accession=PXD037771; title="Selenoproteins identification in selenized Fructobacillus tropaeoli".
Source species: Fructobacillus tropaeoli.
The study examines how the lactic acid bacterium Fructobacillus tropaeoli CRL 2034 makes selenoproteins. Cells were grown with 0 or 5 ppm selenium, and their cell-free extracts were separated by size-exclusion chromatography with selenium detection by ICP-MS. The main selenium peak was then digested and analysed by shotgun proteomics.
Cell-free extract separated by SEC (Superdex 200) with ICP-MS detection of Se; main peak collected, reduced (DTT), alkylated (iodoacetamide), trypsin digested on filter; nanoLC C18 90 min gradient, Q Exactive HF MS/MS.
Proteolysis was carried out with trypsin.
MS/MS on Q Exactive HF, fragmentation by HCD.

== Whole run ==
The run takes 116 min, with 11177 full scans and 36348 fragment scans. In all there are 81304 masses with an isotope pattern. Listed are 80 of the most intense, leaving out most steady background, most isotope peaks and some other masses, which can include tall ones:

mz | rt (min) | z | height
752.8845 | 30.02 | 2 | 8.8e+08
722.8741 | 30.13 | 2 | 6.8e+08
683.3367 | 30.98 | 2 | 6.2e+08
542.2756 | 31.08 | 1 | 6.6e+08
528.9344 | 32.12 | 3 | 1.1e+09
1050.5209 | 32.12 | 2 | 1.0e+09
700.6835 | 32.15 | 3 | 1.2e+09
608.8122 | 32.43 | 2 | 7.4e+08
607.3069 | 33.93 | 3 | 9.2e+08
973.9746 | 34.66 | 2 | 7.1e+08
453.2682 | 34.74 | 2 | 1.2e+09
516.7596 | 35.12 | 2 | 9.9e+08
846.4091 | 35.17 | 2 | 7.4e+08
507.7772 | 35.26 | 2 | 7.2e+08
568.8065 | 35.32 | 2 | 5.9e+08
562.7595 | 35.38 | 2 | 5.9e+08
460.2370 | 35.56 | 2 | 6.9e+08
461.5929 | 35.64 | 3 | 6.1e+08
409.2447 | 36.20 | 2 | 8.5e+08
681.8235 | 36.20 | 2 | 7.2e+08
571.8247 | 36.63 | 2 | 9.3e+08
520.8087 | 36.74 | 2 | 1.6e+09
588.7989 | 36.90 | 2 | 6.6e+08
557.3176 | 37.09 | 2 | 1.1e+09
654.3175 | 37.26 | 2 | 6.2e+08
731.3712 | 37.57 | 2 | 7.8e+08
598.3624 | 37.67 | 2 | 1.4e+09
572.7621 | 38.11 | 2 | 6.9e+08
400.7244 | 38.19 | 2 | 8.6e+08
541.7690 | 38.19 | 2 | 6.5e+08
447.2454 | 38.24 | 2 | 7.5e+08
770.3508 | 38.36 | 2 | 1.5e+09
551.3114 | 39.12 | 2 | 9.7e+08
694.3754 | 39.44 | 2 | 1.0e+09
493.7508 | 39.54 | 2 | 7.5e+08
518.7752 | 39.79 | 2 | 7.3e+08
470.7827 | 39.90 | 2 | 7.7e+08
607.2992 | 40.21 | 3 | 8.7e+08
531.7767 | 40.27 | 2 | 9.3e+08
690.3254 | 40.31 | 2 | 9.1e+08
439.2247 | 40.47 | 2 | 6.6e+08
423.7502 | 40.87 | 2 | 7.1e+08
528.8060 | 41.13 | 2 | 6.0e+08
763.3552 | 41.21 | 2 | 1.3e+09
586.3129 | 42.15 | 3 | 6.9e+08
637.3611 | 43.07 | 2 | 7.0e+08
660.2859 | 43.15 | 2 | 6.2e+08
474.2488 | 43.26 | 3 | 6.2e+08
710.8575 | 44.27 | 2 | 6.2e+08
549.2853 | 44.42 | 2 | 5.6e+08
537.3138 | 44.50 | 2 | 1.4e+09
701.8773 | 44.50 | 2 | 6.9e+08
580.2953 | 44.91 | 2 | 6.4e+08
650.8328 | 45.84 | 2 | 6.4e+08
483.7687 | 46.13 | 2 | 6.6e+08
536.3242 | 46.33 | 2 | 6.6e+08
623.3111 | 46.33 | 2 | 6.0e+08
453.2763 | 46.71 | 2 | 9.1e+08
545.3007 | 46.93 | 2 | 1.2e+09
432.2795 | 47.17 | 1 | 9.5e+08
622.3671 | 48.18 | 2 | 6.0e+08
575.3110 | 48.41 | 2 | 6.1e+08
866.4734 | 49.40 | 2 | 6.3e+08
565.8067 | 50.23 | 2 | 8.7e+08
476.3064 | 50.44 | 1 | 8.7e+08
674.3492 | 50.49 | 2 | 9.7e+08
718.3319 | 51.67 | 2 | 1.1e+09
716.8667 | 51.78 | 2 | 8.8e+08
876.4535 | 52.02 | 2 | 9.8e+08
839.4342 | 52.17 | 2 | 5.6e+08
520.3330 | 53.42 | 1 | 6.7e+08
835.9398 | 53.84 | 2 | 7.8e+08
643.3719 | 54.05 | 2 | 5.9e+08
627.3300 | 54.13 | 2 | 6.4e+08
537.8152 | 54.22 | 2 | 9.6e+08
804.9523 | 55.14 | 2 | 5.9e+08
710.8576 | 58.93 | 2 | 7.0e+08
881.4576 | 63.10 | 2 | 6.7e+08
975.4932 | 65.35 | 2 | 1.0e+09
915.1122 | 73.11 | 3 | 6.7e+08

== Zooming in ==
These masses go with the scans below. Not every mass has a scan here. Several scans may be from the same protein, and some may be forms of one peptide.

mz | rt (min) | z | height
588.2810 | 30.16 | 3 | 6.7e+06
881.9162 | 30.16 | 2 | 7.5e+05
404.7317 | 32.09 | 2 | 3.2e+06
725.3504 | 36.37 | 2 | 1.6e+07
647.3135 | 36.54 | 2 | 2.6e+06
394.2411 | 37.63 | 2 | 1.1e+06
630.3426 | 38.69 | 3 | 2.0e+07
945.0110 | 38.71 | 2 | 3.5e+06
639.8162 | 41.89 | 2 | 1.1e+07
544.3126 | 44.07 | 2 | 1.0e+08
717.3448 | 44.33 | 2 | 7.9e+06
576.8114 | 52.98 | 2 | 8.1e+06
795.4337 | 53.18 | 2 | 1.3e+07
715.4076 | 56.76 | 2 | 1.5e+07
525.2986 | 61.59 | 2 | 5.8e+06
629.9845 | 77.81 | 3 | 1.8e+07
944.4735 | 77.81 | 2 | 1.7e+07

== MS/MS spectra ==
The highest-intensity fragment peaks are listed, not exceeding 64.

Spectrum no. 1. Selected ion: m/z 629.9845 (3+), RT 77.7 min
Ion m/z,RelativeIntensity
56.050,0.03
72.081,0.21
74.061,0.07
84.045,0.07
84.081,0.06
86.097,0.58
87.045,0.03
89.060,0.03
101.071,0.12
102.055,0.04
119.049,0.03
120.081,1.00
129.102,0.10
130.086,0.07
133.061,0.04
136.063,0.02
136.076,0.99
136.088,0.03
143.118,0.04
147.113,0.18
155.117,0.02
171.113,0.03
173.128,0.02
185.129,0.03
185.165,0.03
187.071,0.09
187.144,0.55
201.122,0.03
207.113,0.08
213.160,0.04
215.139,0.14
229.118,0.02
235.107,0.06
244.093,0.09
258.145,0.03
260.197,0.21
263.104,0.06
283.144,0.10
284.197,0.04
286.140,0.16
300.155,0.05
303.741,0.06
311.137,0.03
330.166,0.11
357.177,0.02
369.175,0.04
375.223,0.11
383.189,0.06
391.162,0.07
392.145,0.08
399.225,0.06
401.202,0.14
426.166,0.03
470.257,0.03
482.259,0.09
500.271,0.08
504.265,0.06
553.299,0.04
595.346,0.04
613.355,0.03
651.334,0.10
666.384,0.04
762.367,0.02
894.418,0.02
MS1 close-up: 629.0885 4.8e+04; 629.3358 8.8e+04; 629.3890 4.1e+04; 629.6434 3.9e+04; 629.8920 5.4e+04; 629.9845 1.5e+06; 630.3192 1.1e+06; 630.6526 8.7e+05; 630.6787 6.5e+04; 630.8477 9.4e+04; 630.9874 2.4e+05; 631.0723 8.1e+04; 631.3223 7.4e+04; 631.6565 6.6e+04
Ion assignments: 147.11 (y1); 74.06 (y1++); 260.20 (y2); 375.22 (y3); 504.27 (y4); 651.33 (y5); 894.42 (y7); 215.14 (b2); 330.17 (b3); 401.20 (b4); 500.27 (b5); 613.36 (b6); 129.10 (y1-H2O); 130.09 (y1-NH3); 762.37 (y6-NH3); 383.19 (b4-H2O); 482.26 (b5-H2O); 595.35 (b6-H2O); 666.38 (b7-H2O); 187.14 (a2); 143.12 (int AV-CO); 171.11 (int AV); 185.13 (int IA); 185.17 (int VI-CO); 187.07 (int DA); 201.12 (int LD-CO); 207.11 (int AY-CO); 213.16 (int VI); 229.12 (int LD); 235.11 (int AY); 244.09 (int DQ); 263.10 (int FD); 283.14 (int YF-CO); 284.20 (int AVI); 286.14 (int DAV); 300.16 (int LDA); 311.14 (int YF); 391.16 (int FDQ); 392.15 (int FED); 399.23 (int LDAV); 426.17 (int YFD); 72.08 (V immonium); 84.05 (E-H2O immonium); 84.08 (K-NH3 immonium); 86.10 (L/I immonium); 101.07 (Q immonium); 102.06 (E immonium); 120.08 (F immonium); 136.08 (Y immonium)
Top hit: TLDAVIAYFDQFEDIK (very high, 99%)
From: Fructokinase (FTRO_0070900, A0A3F3H2T3)

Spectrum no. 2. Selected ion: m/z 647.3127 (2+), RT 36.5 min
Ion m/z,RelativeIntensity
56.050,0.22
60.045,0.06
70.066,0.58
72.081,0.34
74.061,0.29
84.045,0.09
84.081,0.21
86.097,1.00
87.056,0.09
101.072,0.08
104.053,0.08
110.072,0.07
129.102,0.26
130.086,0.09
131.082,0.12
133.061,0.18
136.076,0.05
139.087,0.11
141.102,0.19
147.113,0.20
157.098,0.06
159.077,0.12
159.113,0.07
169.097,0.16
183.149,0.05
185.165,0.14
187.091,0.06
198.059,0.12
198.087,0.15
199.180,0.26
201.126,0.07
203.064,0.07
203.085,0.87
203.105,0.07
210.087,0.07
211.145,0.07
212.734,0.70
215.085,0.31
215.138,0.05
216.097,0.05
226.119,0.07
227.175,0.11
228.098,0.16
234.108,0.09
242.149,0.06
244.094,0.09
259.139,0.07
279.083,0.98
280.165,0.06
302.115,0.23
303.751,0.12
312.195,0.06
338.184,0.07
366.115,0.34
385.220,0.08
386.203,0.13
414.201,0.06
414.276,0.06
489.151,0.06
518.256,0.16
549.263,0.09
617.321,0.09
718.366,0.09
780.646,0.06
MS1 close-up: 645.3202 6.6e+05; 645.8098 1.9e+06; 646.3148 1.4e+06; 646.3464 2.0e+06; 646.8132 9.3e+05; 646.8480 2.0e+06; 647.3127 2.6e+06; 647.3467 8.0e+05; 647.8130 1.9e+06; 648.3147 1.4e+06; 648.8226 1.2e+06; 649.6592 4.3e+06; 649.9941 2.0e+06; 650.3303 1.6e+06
Ion assignments: 147.11 (y1); 518.26 (y4); 617.32 (y5); 718.37 (y6); 279.08 (b2); 366.12 (b3); 129.10 (y1-H2O); 130.09 (y1-NH3); 385.22 (y3-H2O); 386.20 (y3-NH3); 215.09 (b2-CH4SO); 302.12 (b3-CH4SO); 60.05 (S immonium); 70.07 (P immonium); 72.08 (V immonium); 74.06 (T immonium); 84.05 (Q-NH3 immonium); 84.08 (K-NH3 immonium); 86.10 (L/I immonium); 101.07 (Q immonium); 104.05 (M immonium)
Top hit: M(+15.99)MSPLTVDQQK (low, 55%); alternatively MM(+15.99)SPLTVDQQK (low, 45%)
The fragments leave the site open.
From: MMPL family protein (FTRO_0061000, A0A3F3HG23)

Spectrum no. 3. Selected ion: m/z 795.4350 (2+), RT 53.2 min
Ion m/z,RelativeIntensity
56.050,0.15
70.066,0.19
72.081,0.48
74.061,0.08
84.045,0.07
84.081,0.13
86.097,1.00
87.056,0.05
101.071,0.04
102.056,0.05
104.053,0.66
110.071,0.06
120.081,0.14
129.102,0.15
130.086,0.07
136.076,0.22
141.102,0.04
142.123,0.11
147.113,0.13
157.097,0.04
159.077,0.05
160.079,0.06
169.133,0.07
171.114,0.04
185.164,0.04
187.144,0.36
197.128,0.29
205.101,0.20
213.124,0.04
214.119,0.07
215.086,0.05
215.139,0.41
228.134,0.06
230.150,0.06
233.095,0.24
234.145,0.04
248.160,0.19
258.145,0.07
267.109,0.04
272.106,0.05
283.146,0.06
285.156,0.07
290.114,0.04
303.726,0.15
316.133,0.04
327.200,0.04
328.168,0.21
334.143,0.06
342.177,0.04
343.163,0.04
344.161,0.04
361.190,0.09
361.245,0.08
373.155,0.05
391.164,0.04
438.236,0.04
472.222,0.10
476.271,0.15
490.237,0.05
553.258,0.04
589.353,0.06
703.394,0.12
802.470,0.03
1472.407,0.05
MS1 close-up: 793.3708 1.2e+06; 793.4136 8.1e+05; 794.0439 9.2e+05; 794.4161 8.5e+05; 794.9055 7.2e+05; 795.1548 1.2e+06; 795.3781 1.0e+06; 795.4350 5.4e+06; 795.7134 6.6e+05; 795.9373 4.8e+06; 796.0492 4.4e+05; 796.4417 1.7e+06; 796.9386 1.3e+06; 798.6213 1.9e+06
Ion assignments: 147.11 (y1); 248.16 (y2); 361.25 (y3); 476.27 (y4); 589.35 (y5); 703.39 (y6); 802.47 (y7); 215.14 (b2); 129.10 (y1-H2O); 130.09 (y1-NH3); 230.15 (y2-H2O); 197.13 (b2-H2O); 328.17 (b3-H2O); 187.14 (a2); 157.10 (int GV); 159.08 (int TG); 171.11 (int AV); 205.10 (int TM-CO); 214.12 (int VN); 215.09 (int TM-H2O); 228.13 (int NL); 233.10 (int TM); 258.15 (int TGV); 272.11 (int MTG-H2O); 285.16 (int VNA); 290.11 (int MTG); 316.13 (int TMT-H2O); 327.20 (int VNL); 334.14 (int TMT); 342.18 (int GVNA); 343.16 (int NLD); 391.16 (int TMTG); 72.08 (V immonium); 74.06 (T immonium); 84.08 (K-NH3 immonium); 86.10 (L/I immonium); 87.06 (N immonium); 104.05 (M immonium)
Top hit: ITMTGVNAVNLDITK (very high, 99%)
From: MMPL family protein (FTRO_0061000, A0A3F3HG23)

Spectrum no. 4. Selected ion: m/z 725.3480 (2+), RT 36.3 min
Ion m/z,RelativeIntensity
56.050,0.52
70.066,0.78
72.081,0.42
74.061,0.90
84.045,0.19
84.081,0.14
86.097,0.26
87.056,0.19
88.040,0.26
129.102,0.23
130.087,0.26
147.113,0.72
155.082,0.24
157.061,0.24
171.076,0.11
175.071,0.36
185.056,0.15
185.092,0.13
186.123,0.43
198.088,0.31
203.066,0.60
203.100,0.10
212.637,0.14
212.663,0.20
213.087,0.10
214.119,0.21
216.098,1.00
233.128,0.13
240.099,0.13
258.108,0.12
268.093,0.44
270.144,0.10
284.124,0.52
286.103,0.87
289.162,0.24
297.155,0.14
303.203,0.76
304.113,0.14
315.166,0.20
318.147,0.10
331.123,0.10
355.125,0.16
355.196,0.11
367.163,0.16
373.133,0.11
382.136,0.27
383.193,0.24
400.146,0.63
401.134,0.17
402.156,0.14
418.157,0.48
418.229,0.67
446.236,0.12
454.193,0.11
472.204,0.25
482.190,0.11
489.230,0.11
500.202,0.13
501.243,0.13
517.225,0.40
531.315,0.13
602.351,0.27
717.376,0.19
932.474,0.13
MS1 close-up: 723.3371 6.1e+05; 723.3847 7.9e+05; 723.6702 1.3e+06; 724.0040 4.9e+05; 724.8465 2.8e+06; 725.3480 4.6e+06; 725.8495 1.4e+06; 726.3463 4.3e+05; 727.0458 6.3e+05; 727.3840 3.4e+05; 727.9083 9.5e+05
Ion assignments: 289.16 (y2); 501.24 (y4); 318.15 (b3); 70.07 (P immonium); 86.10 (L/I immonium); 87.06 (N immonium); 88.04 (D immonium)
Top hit: LGM(+15.99)PYNGSLPDNR (high, 90%)
From: MMPL family protein (FTRO_0061000, A0A3F3HG23)

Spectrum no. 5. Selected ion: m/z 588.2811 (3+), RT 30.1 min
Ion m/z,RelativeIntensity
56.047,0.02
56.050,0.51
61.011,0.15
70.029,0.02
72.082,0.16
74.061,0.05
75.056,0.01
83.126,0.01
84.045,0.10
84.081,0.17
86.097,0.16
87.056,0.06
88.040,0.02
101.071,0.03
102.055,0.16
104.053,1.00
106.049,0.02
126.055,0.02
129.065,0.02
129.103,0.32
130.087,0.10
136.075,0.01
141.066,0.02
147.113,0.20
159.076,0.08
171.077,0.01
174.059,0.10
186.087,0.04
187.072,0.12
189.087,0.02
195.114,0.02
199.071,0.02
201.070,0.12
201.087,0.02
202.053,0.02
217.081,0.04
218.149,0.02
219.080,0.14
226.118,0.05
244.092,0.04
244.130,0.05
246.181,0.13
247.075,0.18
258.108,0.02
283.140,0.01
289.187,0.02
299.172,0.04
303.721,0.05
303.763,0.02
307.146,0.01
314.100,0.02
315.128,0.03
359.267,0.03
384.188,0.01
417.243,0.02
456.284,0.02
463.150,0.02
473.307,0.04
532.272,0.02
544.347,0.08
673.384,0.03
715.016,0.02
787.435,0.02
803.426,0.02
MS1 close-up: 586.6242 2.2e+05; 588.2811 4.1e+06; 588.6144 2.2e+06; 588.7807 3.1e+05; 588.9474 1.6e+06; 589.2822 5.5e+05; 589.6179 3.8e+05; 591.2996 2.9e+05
Ion assignments: 147.11 (y1); 74.06 (y1++); 246.18 (y2); 359.27 (y3); 473.31 (y4); 544.35 (y5); 673.38 (y6); 787.44 (y7); 247.08 (b2); 463.15 (b4); 129.10 (y1-H2O); 130.09 (y1-NH3); 456.28 (y4-NH3); 219.08 (a2); 186.09 (int GQ); 189.09 (int DT-CO); 199.07 (int DT-H2O); 201.09 (int AE); 217.08 (int DT); 244.09 (int EN); 244.13 (int DK); 299.17 (int ANL); 315.13 (int AEN); 72.08 (V immonium); 84.05 (E-H2O immonium); 84.08 (K-NH3 immonium); 86.10 (L/I immonium); 87.06 (N immonium); 88.04 (D immonium); 101.07 (Q immonium); 102.06 (E immonium); 104.05 (M immonium)
Top hit: MDTDKGQAENEANLVK (very high, 99%)
From: MMPL family protein (FTRO_0061000, A0A3F3HG23)

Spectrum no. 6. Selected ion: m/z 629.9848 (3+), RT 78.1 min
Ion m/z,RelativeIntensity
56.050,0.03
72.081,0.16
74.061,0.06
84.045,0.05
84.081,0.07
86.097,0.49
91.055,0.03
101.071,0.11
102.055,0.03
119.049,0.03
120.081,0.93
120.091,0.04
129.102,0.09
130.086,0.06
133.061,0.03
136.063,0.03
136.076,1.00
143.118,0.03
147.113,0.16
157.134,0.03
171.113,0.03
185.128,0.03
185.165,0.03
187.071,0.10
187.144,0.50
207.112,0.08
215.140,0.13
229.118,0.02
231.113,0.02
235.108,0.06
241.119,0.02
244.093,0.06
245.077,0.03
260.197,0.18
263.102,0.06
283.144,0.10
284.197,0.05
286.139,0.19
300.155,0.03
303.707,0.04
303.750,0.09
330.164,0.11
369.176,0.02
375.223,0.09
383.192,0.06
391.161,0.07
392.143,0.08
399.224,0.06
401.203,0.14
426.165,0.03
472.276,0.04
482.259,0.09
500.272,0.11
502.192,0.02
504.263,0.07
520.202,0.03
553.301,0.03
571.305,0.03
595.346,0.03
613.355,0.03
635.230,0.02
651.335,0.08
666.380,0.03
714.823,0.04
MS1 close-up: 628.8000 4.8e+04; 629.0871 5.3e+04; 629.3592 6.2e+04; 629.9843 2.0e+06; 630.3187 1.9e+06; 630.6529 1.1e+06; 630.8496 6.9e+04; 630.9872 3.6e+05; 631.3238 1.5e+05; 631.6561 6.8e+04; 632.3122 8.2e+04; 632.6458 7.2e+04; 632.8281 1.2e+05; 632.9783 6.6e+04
The same precursor as scan 1 and at about the same time. The peaks in common include that scan's b5, b6, y1, y1++, y2, y3, y4 and y5.
Ion assignments: 147.11 (y1); 74.06 (y1++); 260.20 (y2); 375.22 (y3); 504.26 (y4); 651.34 (y5); 215.14 (b2); 330.16 (b3); 401.20 (b4); 500.27 (b5); 613.36 (b6); 129.10 (y1-H2O); 130.09 (y1-NH3); 383.19 (b4-H2O); 482.26 (b5-H2O); 595.35 (b6-H2O); 666.38 (b7-H2O); 187.14 (a2); 472.28 (a5); 143.12 (int AV-CO); 157.13 (int IA-CO); 171.11 (int AV); 185.13 (int IA); 187.07 (int DA); 207.11 (int AY-CO); 229.12 (int LD); 235.11 (int AY); 244.09 (int DQ); 245.08 (int ED); 263.10 (int FD); 284.20 (int AVI); 286.14 (int DAV); 300.16 (int LDA); 391.16 (int FDQ); 392.14 (int FED); 399.22 (int LDAV); 426.17 (int YFD); 520.20 (int DQFE); 72.08 (V immonium); 84.05 (E-H2O immonium); 84.08 (K-NH3 immonium); 86.10 (L/I immonium); 101.07 (Q immonium); 102.06 (E immonium); 120.08 (F immonium); 136.08 (Y immonium)
Top hit: TLDAVIAYFDQFEDIK (very high, 99%)
From: Fructokinase (FTRO_0070900, A0A3F3H2T3)

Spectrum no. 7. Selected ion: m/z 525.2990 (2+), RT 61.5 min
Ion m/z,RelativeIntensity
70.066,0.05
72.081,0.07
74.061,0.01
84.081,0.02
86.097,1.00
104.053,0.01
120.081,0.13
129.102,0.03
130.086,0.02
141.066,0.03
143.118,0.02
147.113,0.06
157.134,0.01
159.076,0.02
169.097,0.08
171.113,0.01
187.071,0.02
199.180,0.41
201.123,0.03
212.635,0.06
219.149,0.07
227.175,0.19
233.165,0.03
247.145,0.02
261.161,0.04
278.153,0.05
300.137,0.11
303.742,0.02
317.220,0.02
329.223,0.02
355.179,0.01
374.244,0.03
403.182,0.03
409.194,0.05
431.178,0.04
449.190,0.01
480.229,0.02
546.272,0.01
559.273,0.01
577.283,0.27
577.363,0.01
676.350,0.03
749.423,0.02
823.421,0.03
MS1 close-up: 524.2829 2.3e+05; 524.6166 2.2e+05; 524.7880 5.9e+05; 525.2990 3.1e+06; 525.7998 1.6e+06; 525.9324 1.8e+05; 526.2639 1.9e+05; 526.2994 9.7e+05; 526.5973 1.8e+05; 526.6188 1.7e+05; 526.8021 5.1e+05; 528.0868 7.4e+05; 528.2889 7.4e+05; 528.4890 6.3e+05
Ion assignments: 147.11 (y1); 278.15 (y2); 409.19 (y3); 480.23 (y4); 577.28 (y5); 676.35 (y6); 823.42 (y7); 227.18 (b2); 374.24 (b3); 129.10 (y1-H2O); 130.09 (y1-NH3); 199.18 (a2); 169.10 (int PA); 219.15 (int FV-CO); 233.17 (int LF-CO); 247.15 (int FV); 261.16 (int LF); 300.14 (int PAM); 431.18 (int PAMM); 70.07 (P immonium); 72.08 (V immonium); 84.08 (K-NH3 immonium); 86.10 (L/I immonium); 104.05 (M immonium); 120.08 (F immonium)
Top hit: LLFVPAMMK (very high, 99%)
From: MMPL family protein (FTRO_0061000, A0A3F3HG23)

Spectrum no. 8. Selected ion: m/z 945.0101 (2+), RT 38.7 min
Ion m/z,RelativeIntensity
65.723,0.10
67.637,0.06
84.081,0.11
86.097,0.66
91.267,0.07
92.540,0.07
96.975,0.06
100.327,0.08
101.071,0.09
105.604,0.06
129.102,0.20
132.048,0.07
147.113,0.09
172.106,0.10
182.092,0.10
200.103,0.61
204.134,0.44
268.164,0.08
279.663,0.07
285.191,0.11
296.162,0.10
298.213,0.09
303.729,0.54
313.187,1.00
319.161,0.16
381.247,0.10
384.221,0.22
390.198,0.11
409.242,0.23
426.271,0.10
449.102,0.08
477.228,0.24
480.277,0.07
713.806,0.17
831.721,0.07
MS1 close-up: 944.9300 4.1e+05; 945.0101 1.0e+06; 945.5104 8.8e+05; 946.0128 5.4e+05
Ion assignments: 147.11 (y1); 204.13 (y2); 319.16 (y3); 390.20 (y4); 477.23 (y5); 200.10 (b2); 313.19 (b3); 426.27 (b4); 129.10 (y1-H2O); 182.09 (b2-H2O); 296.16 (b3-NH3); 409.24 (b4-NH3); 480.28 (b5-NH3); 101.07 (a1); 172.11 (a2); 285.19 (a3); 298.21 (int AII); 384.22 (int IAQA); 84.08 (K-NH3 immonium); 86.10 (L/I immonium)
Top hit: QAIIAQASKPYQISADGK (high, 90%)
From: MMPL family protein (FTRO_0061000, A0A3F3HG23)

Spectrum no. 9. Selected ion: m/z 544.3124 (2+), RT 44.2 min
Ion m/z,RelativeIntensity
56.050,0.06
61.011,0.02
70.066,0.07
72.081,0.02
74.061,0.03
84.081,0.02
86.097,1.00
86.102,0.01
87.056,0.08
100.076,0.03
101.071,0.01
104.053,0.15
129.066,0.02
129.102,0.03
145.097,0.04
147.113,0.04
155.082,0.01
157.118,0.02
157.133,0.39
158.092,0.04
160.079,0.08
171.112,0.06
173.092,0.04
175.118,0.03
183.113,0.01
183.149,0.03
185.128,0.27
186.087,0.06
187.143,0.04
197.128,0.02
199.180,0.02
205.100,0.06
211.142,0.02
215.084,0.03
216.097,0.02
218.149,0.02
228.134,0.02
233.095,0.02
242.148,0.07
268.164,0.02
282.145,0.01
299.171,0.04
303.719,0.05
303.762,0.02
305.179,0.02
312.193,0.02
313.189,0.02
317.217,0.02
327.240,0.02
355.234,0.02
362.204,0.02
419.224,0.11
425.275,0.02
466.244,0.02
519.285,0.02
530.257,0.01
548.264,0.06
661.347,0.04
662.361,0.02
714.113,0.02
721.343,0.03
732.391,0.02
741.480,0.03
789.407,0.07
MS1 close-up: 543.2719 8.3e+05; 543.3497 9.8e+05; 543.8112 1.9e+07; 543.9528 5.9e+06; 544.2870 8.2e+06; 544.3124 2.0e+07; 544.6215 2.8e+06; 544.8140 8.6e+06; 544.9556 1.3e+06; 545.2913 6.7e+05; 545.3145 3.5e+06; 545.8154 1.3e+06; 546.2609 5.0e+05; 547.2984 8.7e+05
Ion assignments: 147.11 (y1); 305.18 (y3); 362.20 (y4); 419.22 (y5); 548.26 (y6); 661.35 (y7); 732.39 (y8); 789.41 (y9); 185.13 (b2); 355.23 (b4); 129.10 (y1-H2O); 530.26 (y6-H2O); 157.13 (a2); 327.24 (a4); 101.07 (int GA-CO); 129.07 (int GA); 171.11 (int LG); 216.10 (int GGT); 242.15 (int LGA); 74.06 (T immonium); 84.08 (K-NH3 immonium); 86.10 (L/I immonium)
Top hit: ALLGAIEGGGTK picked at isotope +1 (very high, 99%)
From: Fructokinase (FTRO_0070900, A0A3F3H2T3)

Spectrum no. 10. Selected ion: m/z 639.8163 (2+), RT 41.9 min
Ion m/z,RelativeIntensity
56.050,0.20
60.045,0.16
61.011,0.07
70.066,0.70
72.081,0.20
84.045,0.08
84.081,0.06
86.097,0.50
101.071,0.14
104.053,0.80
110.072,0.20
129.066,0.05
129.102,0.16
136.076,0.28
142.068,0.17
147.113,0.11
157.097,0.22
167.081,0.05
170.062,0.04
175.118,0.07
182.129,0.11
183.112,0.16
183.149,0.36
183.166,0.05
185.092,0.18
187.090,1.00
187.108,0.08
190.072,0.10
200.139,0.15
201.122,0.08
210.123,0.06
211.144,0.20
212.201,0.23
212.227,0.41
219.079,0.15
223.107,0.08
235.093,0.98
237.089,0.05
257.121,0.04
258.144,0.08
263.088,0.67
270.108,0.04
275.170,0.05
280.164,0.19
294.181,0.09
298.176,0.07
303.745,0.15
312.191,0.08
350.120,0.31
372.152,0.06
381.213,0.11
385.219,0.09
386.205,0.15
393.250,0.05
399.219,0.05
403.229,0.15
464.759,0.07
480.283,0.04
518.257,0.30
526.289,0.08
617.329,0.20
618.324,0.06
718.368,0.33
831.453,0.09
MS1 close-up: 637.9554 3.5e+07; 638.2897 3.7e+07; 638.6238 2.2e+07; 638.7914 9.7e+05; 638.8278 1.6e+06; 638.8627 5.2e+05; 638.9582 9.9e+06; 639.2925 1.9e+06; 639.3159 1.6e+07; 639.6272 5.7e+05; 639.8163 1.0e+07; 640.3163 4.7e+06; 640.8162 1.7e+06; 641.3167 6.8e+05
Ion assignments: 147.11 (y1); 275.17 (y2); 403.23 (y3); 518.26 (y4); 617.33 (y5); 718.37 (y6); 831.45 (y7); 464.76 (y8++); 263.09 (b2); 350.12 (b3); 129.10 (y1-H2O); 258.14 (y2-NH3); 385.22 (y3-H2O); 386.21 (y3-NH3); 235.09 (a2); 157.10 (int SP-CO); 167.08 (int SP-H2O); 183.11 (int TV-H2O); 183.15 (int PL-CO); 185.09 (int SP); 201.12 (int TV); 211.14 (int PL); 219.08 (int MS); 280.16 (int SPL-H2O); 294.18 (int PLT-H2O); 298.18 (int SPL); 312.19 (int PLT); 372.15 (int DQQ); 526.29 (int PLTVD); 60.05 (S immonium); 70.07 (P immonium); 72.08 (V immonium); 84.05 (Q-NH3 immonium); 84.08 (K-NH3 immonium); 86.10 (L/I immonium); 101.07 (Q immonium); 104.05 (M immonium)
Top hit: MMSPLTVDQQK picked at isotope +1 (very high, 99%)
From: MMPL family protein (FTRO_0061000, A0A3F3HG23)

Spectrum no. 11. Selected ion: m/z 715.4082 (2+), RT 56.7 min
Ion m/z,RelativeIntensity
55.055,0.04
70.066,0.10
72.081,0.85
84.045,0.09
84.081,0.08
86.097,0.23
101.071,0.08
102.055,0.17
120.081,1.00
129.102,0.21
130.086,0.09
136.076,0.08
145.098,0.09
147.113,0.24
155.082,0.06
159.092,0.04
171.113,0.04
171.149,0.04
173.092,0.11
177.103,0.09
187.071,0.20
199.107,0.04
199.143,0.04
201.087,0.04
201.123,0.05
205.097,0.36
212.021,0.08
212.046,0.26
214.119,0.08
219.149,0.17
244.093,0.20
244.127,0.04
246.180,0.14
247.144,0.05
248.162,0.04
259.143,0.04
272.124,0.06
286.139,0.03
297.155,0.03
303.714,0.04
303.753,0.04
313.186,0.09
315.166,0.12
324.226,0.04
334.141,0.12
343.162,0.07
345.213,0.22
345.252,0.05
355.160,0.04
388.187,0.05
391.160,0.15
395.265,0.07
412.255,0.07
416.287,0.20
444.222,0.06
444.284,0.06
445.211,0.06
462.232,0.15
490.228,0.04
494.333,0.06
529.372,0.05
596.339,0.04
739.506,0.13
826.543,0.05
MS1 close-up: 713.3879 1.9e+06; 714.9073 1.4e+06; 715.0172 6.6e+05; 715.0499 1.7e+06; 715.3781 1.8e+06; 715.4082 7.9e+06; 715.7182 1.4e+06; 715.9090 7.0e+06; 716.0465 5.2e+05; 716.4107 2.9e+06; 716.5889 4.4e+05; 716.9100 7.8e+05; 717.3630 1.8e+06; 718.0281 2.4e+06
Ion assignments: 147.11 (y1); 246.18 (y2); 345.25 (y3); 416.29 (y4); 529.37 (y5); 739.51 (y7); 826.54 (y8); 205.10 (b2); 334.14 (b3); 391.16 (b4); 490.23 (b5); 129.10 (y1-H2O); 130.09 (y1-NH3); 177.10 (a2); 462.23 (a5); 171.11 (int AV); 171.15 (int VV-CO); 187.07 (int GE); 199.14 (int VV); 214.12 (int VN); 244.09 (int GEG); 286.14 (int EGV); 324.23 (int PLI); 343.16 (int GEGV); 395.27 (int PLIA); 494.33 (int PLIAV); 70.07 (P immonium); 72.08 (V immonium); 84.05 (E-H2O immonium); 84.08 (K-NH3 immonium); 86.10 (L/I immonium); 102.06 (E immonium); 120.08 (F immonium)
Top hit: FGEGVNSPLIAVVK (very high, 99%)
From: MMPL family protein (FTRO_0061000, A0A3F3HG23)

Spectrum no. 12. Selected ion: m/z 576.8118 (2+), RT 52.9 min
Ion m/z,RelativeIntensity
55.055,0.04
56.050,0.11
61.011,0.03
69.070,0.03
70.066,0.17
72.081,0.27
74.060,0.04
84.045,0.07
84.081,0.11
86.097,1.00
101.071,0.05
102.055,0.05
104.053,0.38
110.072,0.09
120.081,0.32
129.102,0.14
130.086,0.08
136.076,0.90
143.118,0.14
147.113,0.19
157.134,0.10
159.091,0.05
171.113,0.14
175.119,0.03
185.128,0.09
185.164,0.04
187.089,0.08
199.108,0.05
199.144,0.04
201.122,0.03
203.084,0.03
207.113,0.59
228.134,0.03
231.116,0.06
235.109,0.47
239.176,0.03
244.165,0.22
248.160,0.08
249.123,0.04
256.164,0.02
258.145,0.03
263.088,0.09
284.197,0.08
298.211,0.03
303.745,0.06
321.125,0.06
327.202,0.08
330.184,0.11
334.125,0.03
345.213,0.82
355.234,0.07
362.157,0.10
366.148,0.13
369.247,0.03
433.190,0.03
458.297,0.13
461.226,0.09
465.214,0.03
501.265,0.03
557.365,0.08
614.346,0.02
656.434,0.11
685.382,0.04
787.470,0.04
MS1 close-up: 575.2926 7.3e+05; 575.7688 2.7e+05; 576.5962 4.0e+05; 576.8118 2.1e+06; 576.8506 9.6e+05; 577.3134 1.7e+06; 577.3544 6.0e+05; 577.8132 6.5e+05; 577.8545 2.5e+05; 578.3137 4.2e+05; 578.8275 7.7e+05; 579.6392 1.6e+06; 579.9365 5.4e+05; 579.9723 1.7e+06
Ion assignments: 147.11 (y1); 248.16 (y2); 345.21 (y3); 458.30 (y4); 557.37 (y5); 656.43 (y6); 787.47 (y7); 235.11 (b2); 366.15 (b3); 129.10 (y1-H2O); 130.09 (y1-NH3); 327.20 (y3-H2O); 207.11 (a2); 199.11 (int PT); 199.14 (int VV); 203.08 (int AM); 231.12 (int MV); 263.09 (int MM); 330.18 (int MVV); 334.13 (int AMM); 362.16 (int MMV); 433.19 (int AMMV); 461.23 (int MMVV); 70.07 (P immonium); 72.08 (V immonium); 74.06 (T immonium); 84.08 (K-NH3 immonium); 86.10 (L/I immonium); 104.05 (M immonium); 136.08 (Y immonium)
Top hit: YAMMVVIPTK (very high, 99%)
From: MMPL family protein (FTRO_0061000, A0A3F3HG23)
Apparently also in the isolation window: AVIAIALAADPK, charge 2, m/z 576.85; its peaks: 171.11 (b2); 244.17 (y2); 284.20 (b3); 355.23 (b4); 501.27 (y5); 614.35 (y6); 685.38 (y7)

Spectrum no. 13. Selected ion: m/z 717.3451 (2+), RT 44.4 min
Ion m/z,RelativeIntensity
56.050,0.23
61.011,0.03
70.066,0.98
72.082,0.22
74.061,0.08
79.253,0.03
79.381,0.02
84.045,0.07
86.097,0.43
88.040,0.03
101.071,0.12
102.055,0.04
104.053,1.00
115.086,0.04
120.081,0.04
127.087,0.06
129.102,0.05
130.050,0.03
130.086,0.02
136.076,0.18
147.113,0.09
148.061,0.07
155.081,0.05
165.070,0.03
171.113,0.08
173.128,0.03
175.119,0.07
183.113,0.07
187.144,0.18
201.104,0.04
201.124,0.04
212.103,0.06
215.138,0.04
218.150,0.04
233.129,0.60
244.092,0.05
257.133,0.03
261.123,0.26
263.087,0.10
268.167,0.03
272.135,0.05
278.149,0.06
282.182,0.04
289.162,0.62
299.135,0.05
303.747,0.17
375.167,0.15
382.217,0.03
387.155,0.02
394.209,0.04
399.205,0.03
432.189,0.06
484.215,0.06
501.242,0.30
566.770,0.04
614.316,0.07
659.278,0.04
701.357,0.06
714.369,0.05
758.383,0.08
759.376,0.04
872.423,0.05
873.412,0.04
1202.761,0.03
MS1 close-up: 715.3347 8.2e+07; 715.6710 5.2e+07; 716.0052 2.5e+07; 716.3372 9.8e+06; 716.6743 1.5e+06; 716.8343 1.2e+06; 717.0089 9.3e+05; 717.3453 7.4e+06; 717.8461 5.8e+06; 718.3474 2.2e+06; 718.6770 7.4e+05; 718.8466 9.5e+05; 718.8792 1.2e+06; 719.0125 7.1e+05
Ion assignments: 175.12 (y1); 289.16 (y2); 501.24 (y4); 701.36 (y6); 758.38 (y7); 872.42 (y8); 566.77 (y10++); 171.11 (b2); 399.21 (b4); 272.14 (y2-NH3); 484.22 (y4-NH3); 659.28 (b6-NH3); 173.13 (int SL-CO); 183.11 (int SL-H2O); 201.12 (int SL); 233.13 (int PY-CO); 261.12 (int PY); 375.17 (int PYN); 432.19 (int PYNG); 70.07 (P immonium); 86.10 (L/I immonium); 88.04 (D immonium); 104.05 (M immonium); 136.08 (Y immonium)
Top hit: LGMPYNGSLPDNR (very high, 99%)
From: MMPL family protein (FTRO_0061000, A0A3F3HG23)

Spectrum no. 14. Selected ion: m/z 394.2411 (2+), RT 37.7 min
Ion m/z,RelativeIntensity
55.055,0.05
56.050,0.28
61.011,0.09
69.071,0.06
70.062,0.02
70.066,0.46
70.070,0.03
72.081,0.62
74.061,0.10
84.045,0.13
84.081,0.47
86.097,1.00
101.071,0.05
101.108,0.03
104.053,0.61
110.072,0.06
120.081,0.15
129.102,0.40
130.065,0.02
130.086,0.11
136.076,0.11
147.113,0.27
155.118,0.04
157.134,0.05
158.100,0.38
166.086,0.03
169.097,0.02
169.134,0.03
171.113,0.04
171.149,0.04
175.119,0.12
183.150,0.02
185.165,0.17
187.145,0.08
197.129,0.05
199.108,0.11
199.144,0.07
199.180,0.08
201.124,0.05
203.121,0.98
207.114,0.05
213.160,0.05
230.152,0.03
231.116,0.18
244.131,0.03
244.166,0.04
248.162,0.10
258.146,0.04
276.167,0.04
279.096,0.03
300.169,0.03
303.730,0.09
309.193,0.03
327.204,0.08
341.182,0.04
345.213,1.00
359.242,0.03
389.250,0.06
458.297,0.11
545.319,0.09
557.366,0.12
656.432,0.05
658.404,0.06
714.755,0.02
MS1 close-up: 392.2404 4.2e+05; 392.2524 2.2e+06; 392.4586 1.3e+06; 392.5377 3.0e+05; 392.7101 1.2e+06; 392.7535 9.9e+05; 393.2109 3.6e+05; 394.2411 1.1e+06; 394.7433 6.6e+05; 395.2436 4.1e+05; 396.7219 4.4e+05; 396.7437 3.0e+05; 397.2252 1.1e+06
Compared with scan 12, the neutral mass is about 365.14 Da lighter. The peaks in common include scan 12's y1, y2, y3, y4, y5 and y6.
Ion assignments: 147.11 (y1); 248.16 (y2); 345.21 (y3); 458.30 (y4); 557.37 (y5); 656.43 (y6); 231.12 (b2); 129.10 (y1-H2O); 130.09 (y1-NH3); 230.15 (y2-H2O); 327.20 (y3-H2O); 203.12 (a2); 171.11 (int PT-CO); 171.15 (int VV-CO); 185.17 (int VI-CO); 199.11 (int PT); 199.14 (int VV); 213.16 (int VI); 70.07 (P immonium); 72.08 (V immonium); 74.06 (T immonium); 84.08 (K-NH3 immonium); 86.10 (L/I immonium); 101.11 (K immonium); 104.05 (M immonium)
Top hit: MVVIPTK (very high, 99%)
From: MMPL family protein (FTRO_0061000, A0A3F3HG23)

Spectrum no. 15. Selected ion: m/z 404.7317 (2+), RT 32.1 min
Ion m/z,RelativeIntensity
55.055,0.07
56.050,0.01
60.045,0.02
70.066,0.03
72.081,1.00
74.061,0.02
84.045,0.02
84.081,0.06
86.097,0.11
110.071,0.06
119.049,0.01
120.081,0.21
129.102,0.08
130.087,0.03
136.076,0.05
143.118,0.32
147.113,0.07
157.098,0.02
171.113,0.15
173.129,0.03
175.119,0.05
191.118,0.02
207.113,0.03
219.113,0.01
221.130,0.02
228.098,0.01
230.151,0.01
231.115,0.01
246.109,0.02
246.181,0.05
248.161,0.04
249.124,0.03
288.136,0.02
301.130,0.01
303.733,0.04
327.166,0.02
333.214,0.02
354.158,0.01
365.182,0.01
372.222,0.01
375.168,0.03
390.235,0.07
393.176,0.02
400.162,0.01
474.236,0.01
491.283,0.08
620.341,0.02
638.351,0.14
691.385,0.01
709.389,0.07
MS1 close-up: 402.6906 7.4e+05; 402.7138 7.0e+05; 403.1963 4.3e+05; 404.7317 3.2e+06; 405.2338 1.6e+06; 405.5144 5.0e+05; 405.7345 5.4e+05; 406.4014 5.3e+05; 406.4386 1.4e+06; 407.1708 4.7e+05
Ion assignments: 147.11 (y1); 246.18 (y2); 333.21 (y3); 390.24 (y4); 491.28 (y5); 638.35 (y6); 709.39 (y7); 171.11 (b2); 129.10 (y1-H2O); 130.09 (y1-NH3); 372.22 (y4-H2O); 620.34 (y6-H2O); 691.39 (y7-H2O); 143.12 (a2); 191.12 (int AF-CO); 219.11 (int AF); 221.13 (int FT-CO); 228.10 (int TGS-H2O); 246.11 (int TGS); 249.12 (int FT); 393.18 (int FTGS); 60.05 (S immonium); 72.08 (V immonium); 74.06 (T immonium); 84.08 (K-NH3 immonium); 120.08 (F immonium)
Top hit: VAFTGSVK (very high, 99%)
From: MMPL family protein (FTRO_0061000, A0A3F3HG23)

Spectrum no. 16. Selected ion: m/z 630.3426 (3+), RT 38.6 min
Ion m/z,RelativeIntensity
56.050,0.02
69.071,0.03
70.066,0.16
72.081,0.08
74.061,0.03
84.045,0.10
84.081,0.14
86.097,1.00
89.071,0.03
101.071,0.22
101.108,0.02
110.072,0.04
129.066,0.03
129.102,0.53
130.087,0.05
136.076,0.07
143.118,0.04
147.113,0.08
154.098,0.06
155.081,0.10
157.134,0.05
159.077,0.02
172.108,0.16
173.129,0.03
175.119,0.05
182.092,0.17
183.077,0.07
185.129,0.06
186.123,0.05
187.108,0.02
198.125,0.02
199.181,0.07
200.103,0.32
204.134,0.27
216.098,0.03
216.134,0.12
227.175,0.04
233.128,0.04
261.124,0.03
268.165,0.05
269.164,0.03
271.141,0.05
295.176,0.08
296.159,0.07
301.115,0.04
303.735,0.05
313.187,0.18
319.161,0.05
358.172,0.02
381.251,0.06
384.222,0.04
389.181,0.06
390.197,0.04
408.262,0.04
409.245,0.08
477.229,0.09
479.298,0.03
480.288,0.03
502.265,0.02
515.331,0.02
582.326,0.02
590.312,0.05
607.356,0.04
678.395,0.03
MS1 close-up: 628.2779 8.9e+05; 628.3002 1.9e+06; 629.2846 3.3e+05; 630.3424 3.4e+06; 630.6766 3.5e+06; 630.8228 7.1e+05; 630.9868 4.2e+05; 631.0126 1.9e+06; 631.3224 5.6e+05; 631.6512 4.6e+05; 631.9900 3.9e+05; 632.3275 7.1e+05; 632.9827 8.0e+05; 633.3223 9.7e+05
Same neutral mass as scan 8, at another charge and at about the same time. Recurring here: scan 8's b2, b3, y1, y2, y3, y4 and y5.
Ion assignments: 147.11 (y1); 74.06 (y1++); 204.13 (y2); 319.16 (y3); 390.20 (y4); 477.23 (y5); 590.31 (y6); 200.10 (b2); 313.19 (b3); 129.10 (y1-H2O); 130.09 (y1-NH3); 186.12 (y2-H2O); 187.11 (y2-NH3); 182.09 (b2-H2O); 183.08 (b2-NH3); 295.18 (b3-H2O); 296.16 (b3-NH3); 408.26 (b4-H2O); 409.25 (b4-NH3); 479.30 (b5-H2O); 607.36 (b6-H2O); 678.40 (b7-H2O); 101.07 (a1); 172.11 (a2); 157.13 (int AI-CO); 159.08 (int AS); 185.13 (int AI); 198.13 (int SK-H2O); 199.18 (int II-CO); 216.13 (int SK); 227.18 (int II); 233.13 (int PY-CO); 261.12 (int PY); 271.14 (int AQA); 358.17 (int AQAS); 384.22 (int IAQA); 389.18 (int PYQ); 502.27 (int PYQI); 70.07 (P immonium); 84.05 (Q-NH3 immonium); 84.08 (K-NH3 immonium); 86.10 (L/I immonium); 101.11 (K immonium); 136.08 (Y immonium)
Top hit: QAIIAQASKPYQISADGK (high, 90%)
From: MMPL family protein (FTRO_0061000, A0A3F3HG23)

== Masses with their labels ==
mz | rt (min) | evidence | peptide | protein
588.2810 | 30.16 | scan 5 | MDTDKGQAENEANLVK | MMPL family protein (A0A3F3HG23)
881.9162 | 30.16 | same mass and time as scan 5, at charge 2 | MDTDKGQAENEANLVK | MMPL family protein (A0A3F3HG23)
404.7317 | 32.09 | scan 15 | VAFTGSVK | MMPL family protein (A0A3F3HG23)
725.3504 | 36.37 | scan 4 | LGM(+15.99)PYNGSLPDNR | MMPL family protein (A0A3F3HG23)
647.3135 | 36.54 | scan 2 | M(+15.99)MSPLTVDQQK (site uncertain) | MMPL family protein (A0A3F3HG23)
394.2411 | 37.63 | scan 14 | MVVIPTK | MMPL family protein (A0A3F3HG23)
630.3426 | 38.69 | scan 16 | QAIIAQASKPYQISADGK | MMPL family protein (A0A3F3HG23)
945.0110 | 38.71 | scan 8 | QAIIAQASKPYQISADGK | MMPL family protein (A0A3F3HG23)
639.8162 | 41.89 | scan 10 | MMSPLTVDQQK picked at isotope +1 | MMPL family protein (A0A3F3HG23)
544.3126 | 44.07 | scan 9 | ALLGAIEGGGTK picked at isotope +1 | Fructokinase (A0A3F3H2T3)
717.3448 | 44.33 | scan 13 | LGMPYNGSLPDNR | MMPL family protein (A0A3F3HG23)
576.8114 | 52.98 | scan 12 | YAMMVVIPTK | MMPL family protein (A0A3F3HG23)
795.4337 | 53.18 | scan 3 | ITMTGVNAVNLDITK | MMPL family protein (A0A3F3HG23)
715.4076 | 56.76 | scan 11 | FGEGVNSPLIAVVK | MMPL family protein (A0A3F3HG23)
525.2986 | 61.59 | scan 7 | LLFVPAMMK | MMPL family protein (A0A3F3HG23)
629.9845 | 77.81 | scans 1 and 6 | TLDAVIAYFDQFEDIK | Fructokinase (A0A3F3H2T3)
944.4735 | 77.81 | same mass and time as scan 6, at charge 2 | TLDAVIAYFDQFEDIK | Fructokinase (A0A3F3H2T3)

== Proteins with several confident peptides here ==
- Scans 1, 6 and 9: 2 peptides of Fructokinase (FTRO_0070900, A0A3F3H2T3). These scans cover residues 2-13 and 39-54 of its 292 residues.
- Scans 2, 3, 4, 5, 7, 8, 10, 11, 12, 13, 14, 15 and 16: 10 peptides of MMPL family protein (FTRO_0061000, A0A3F3HG23). These scans cover residues 159-166, 381-393, 406-435, 448-458, 499-526, 555-569 and 733-741 of its 756 residues.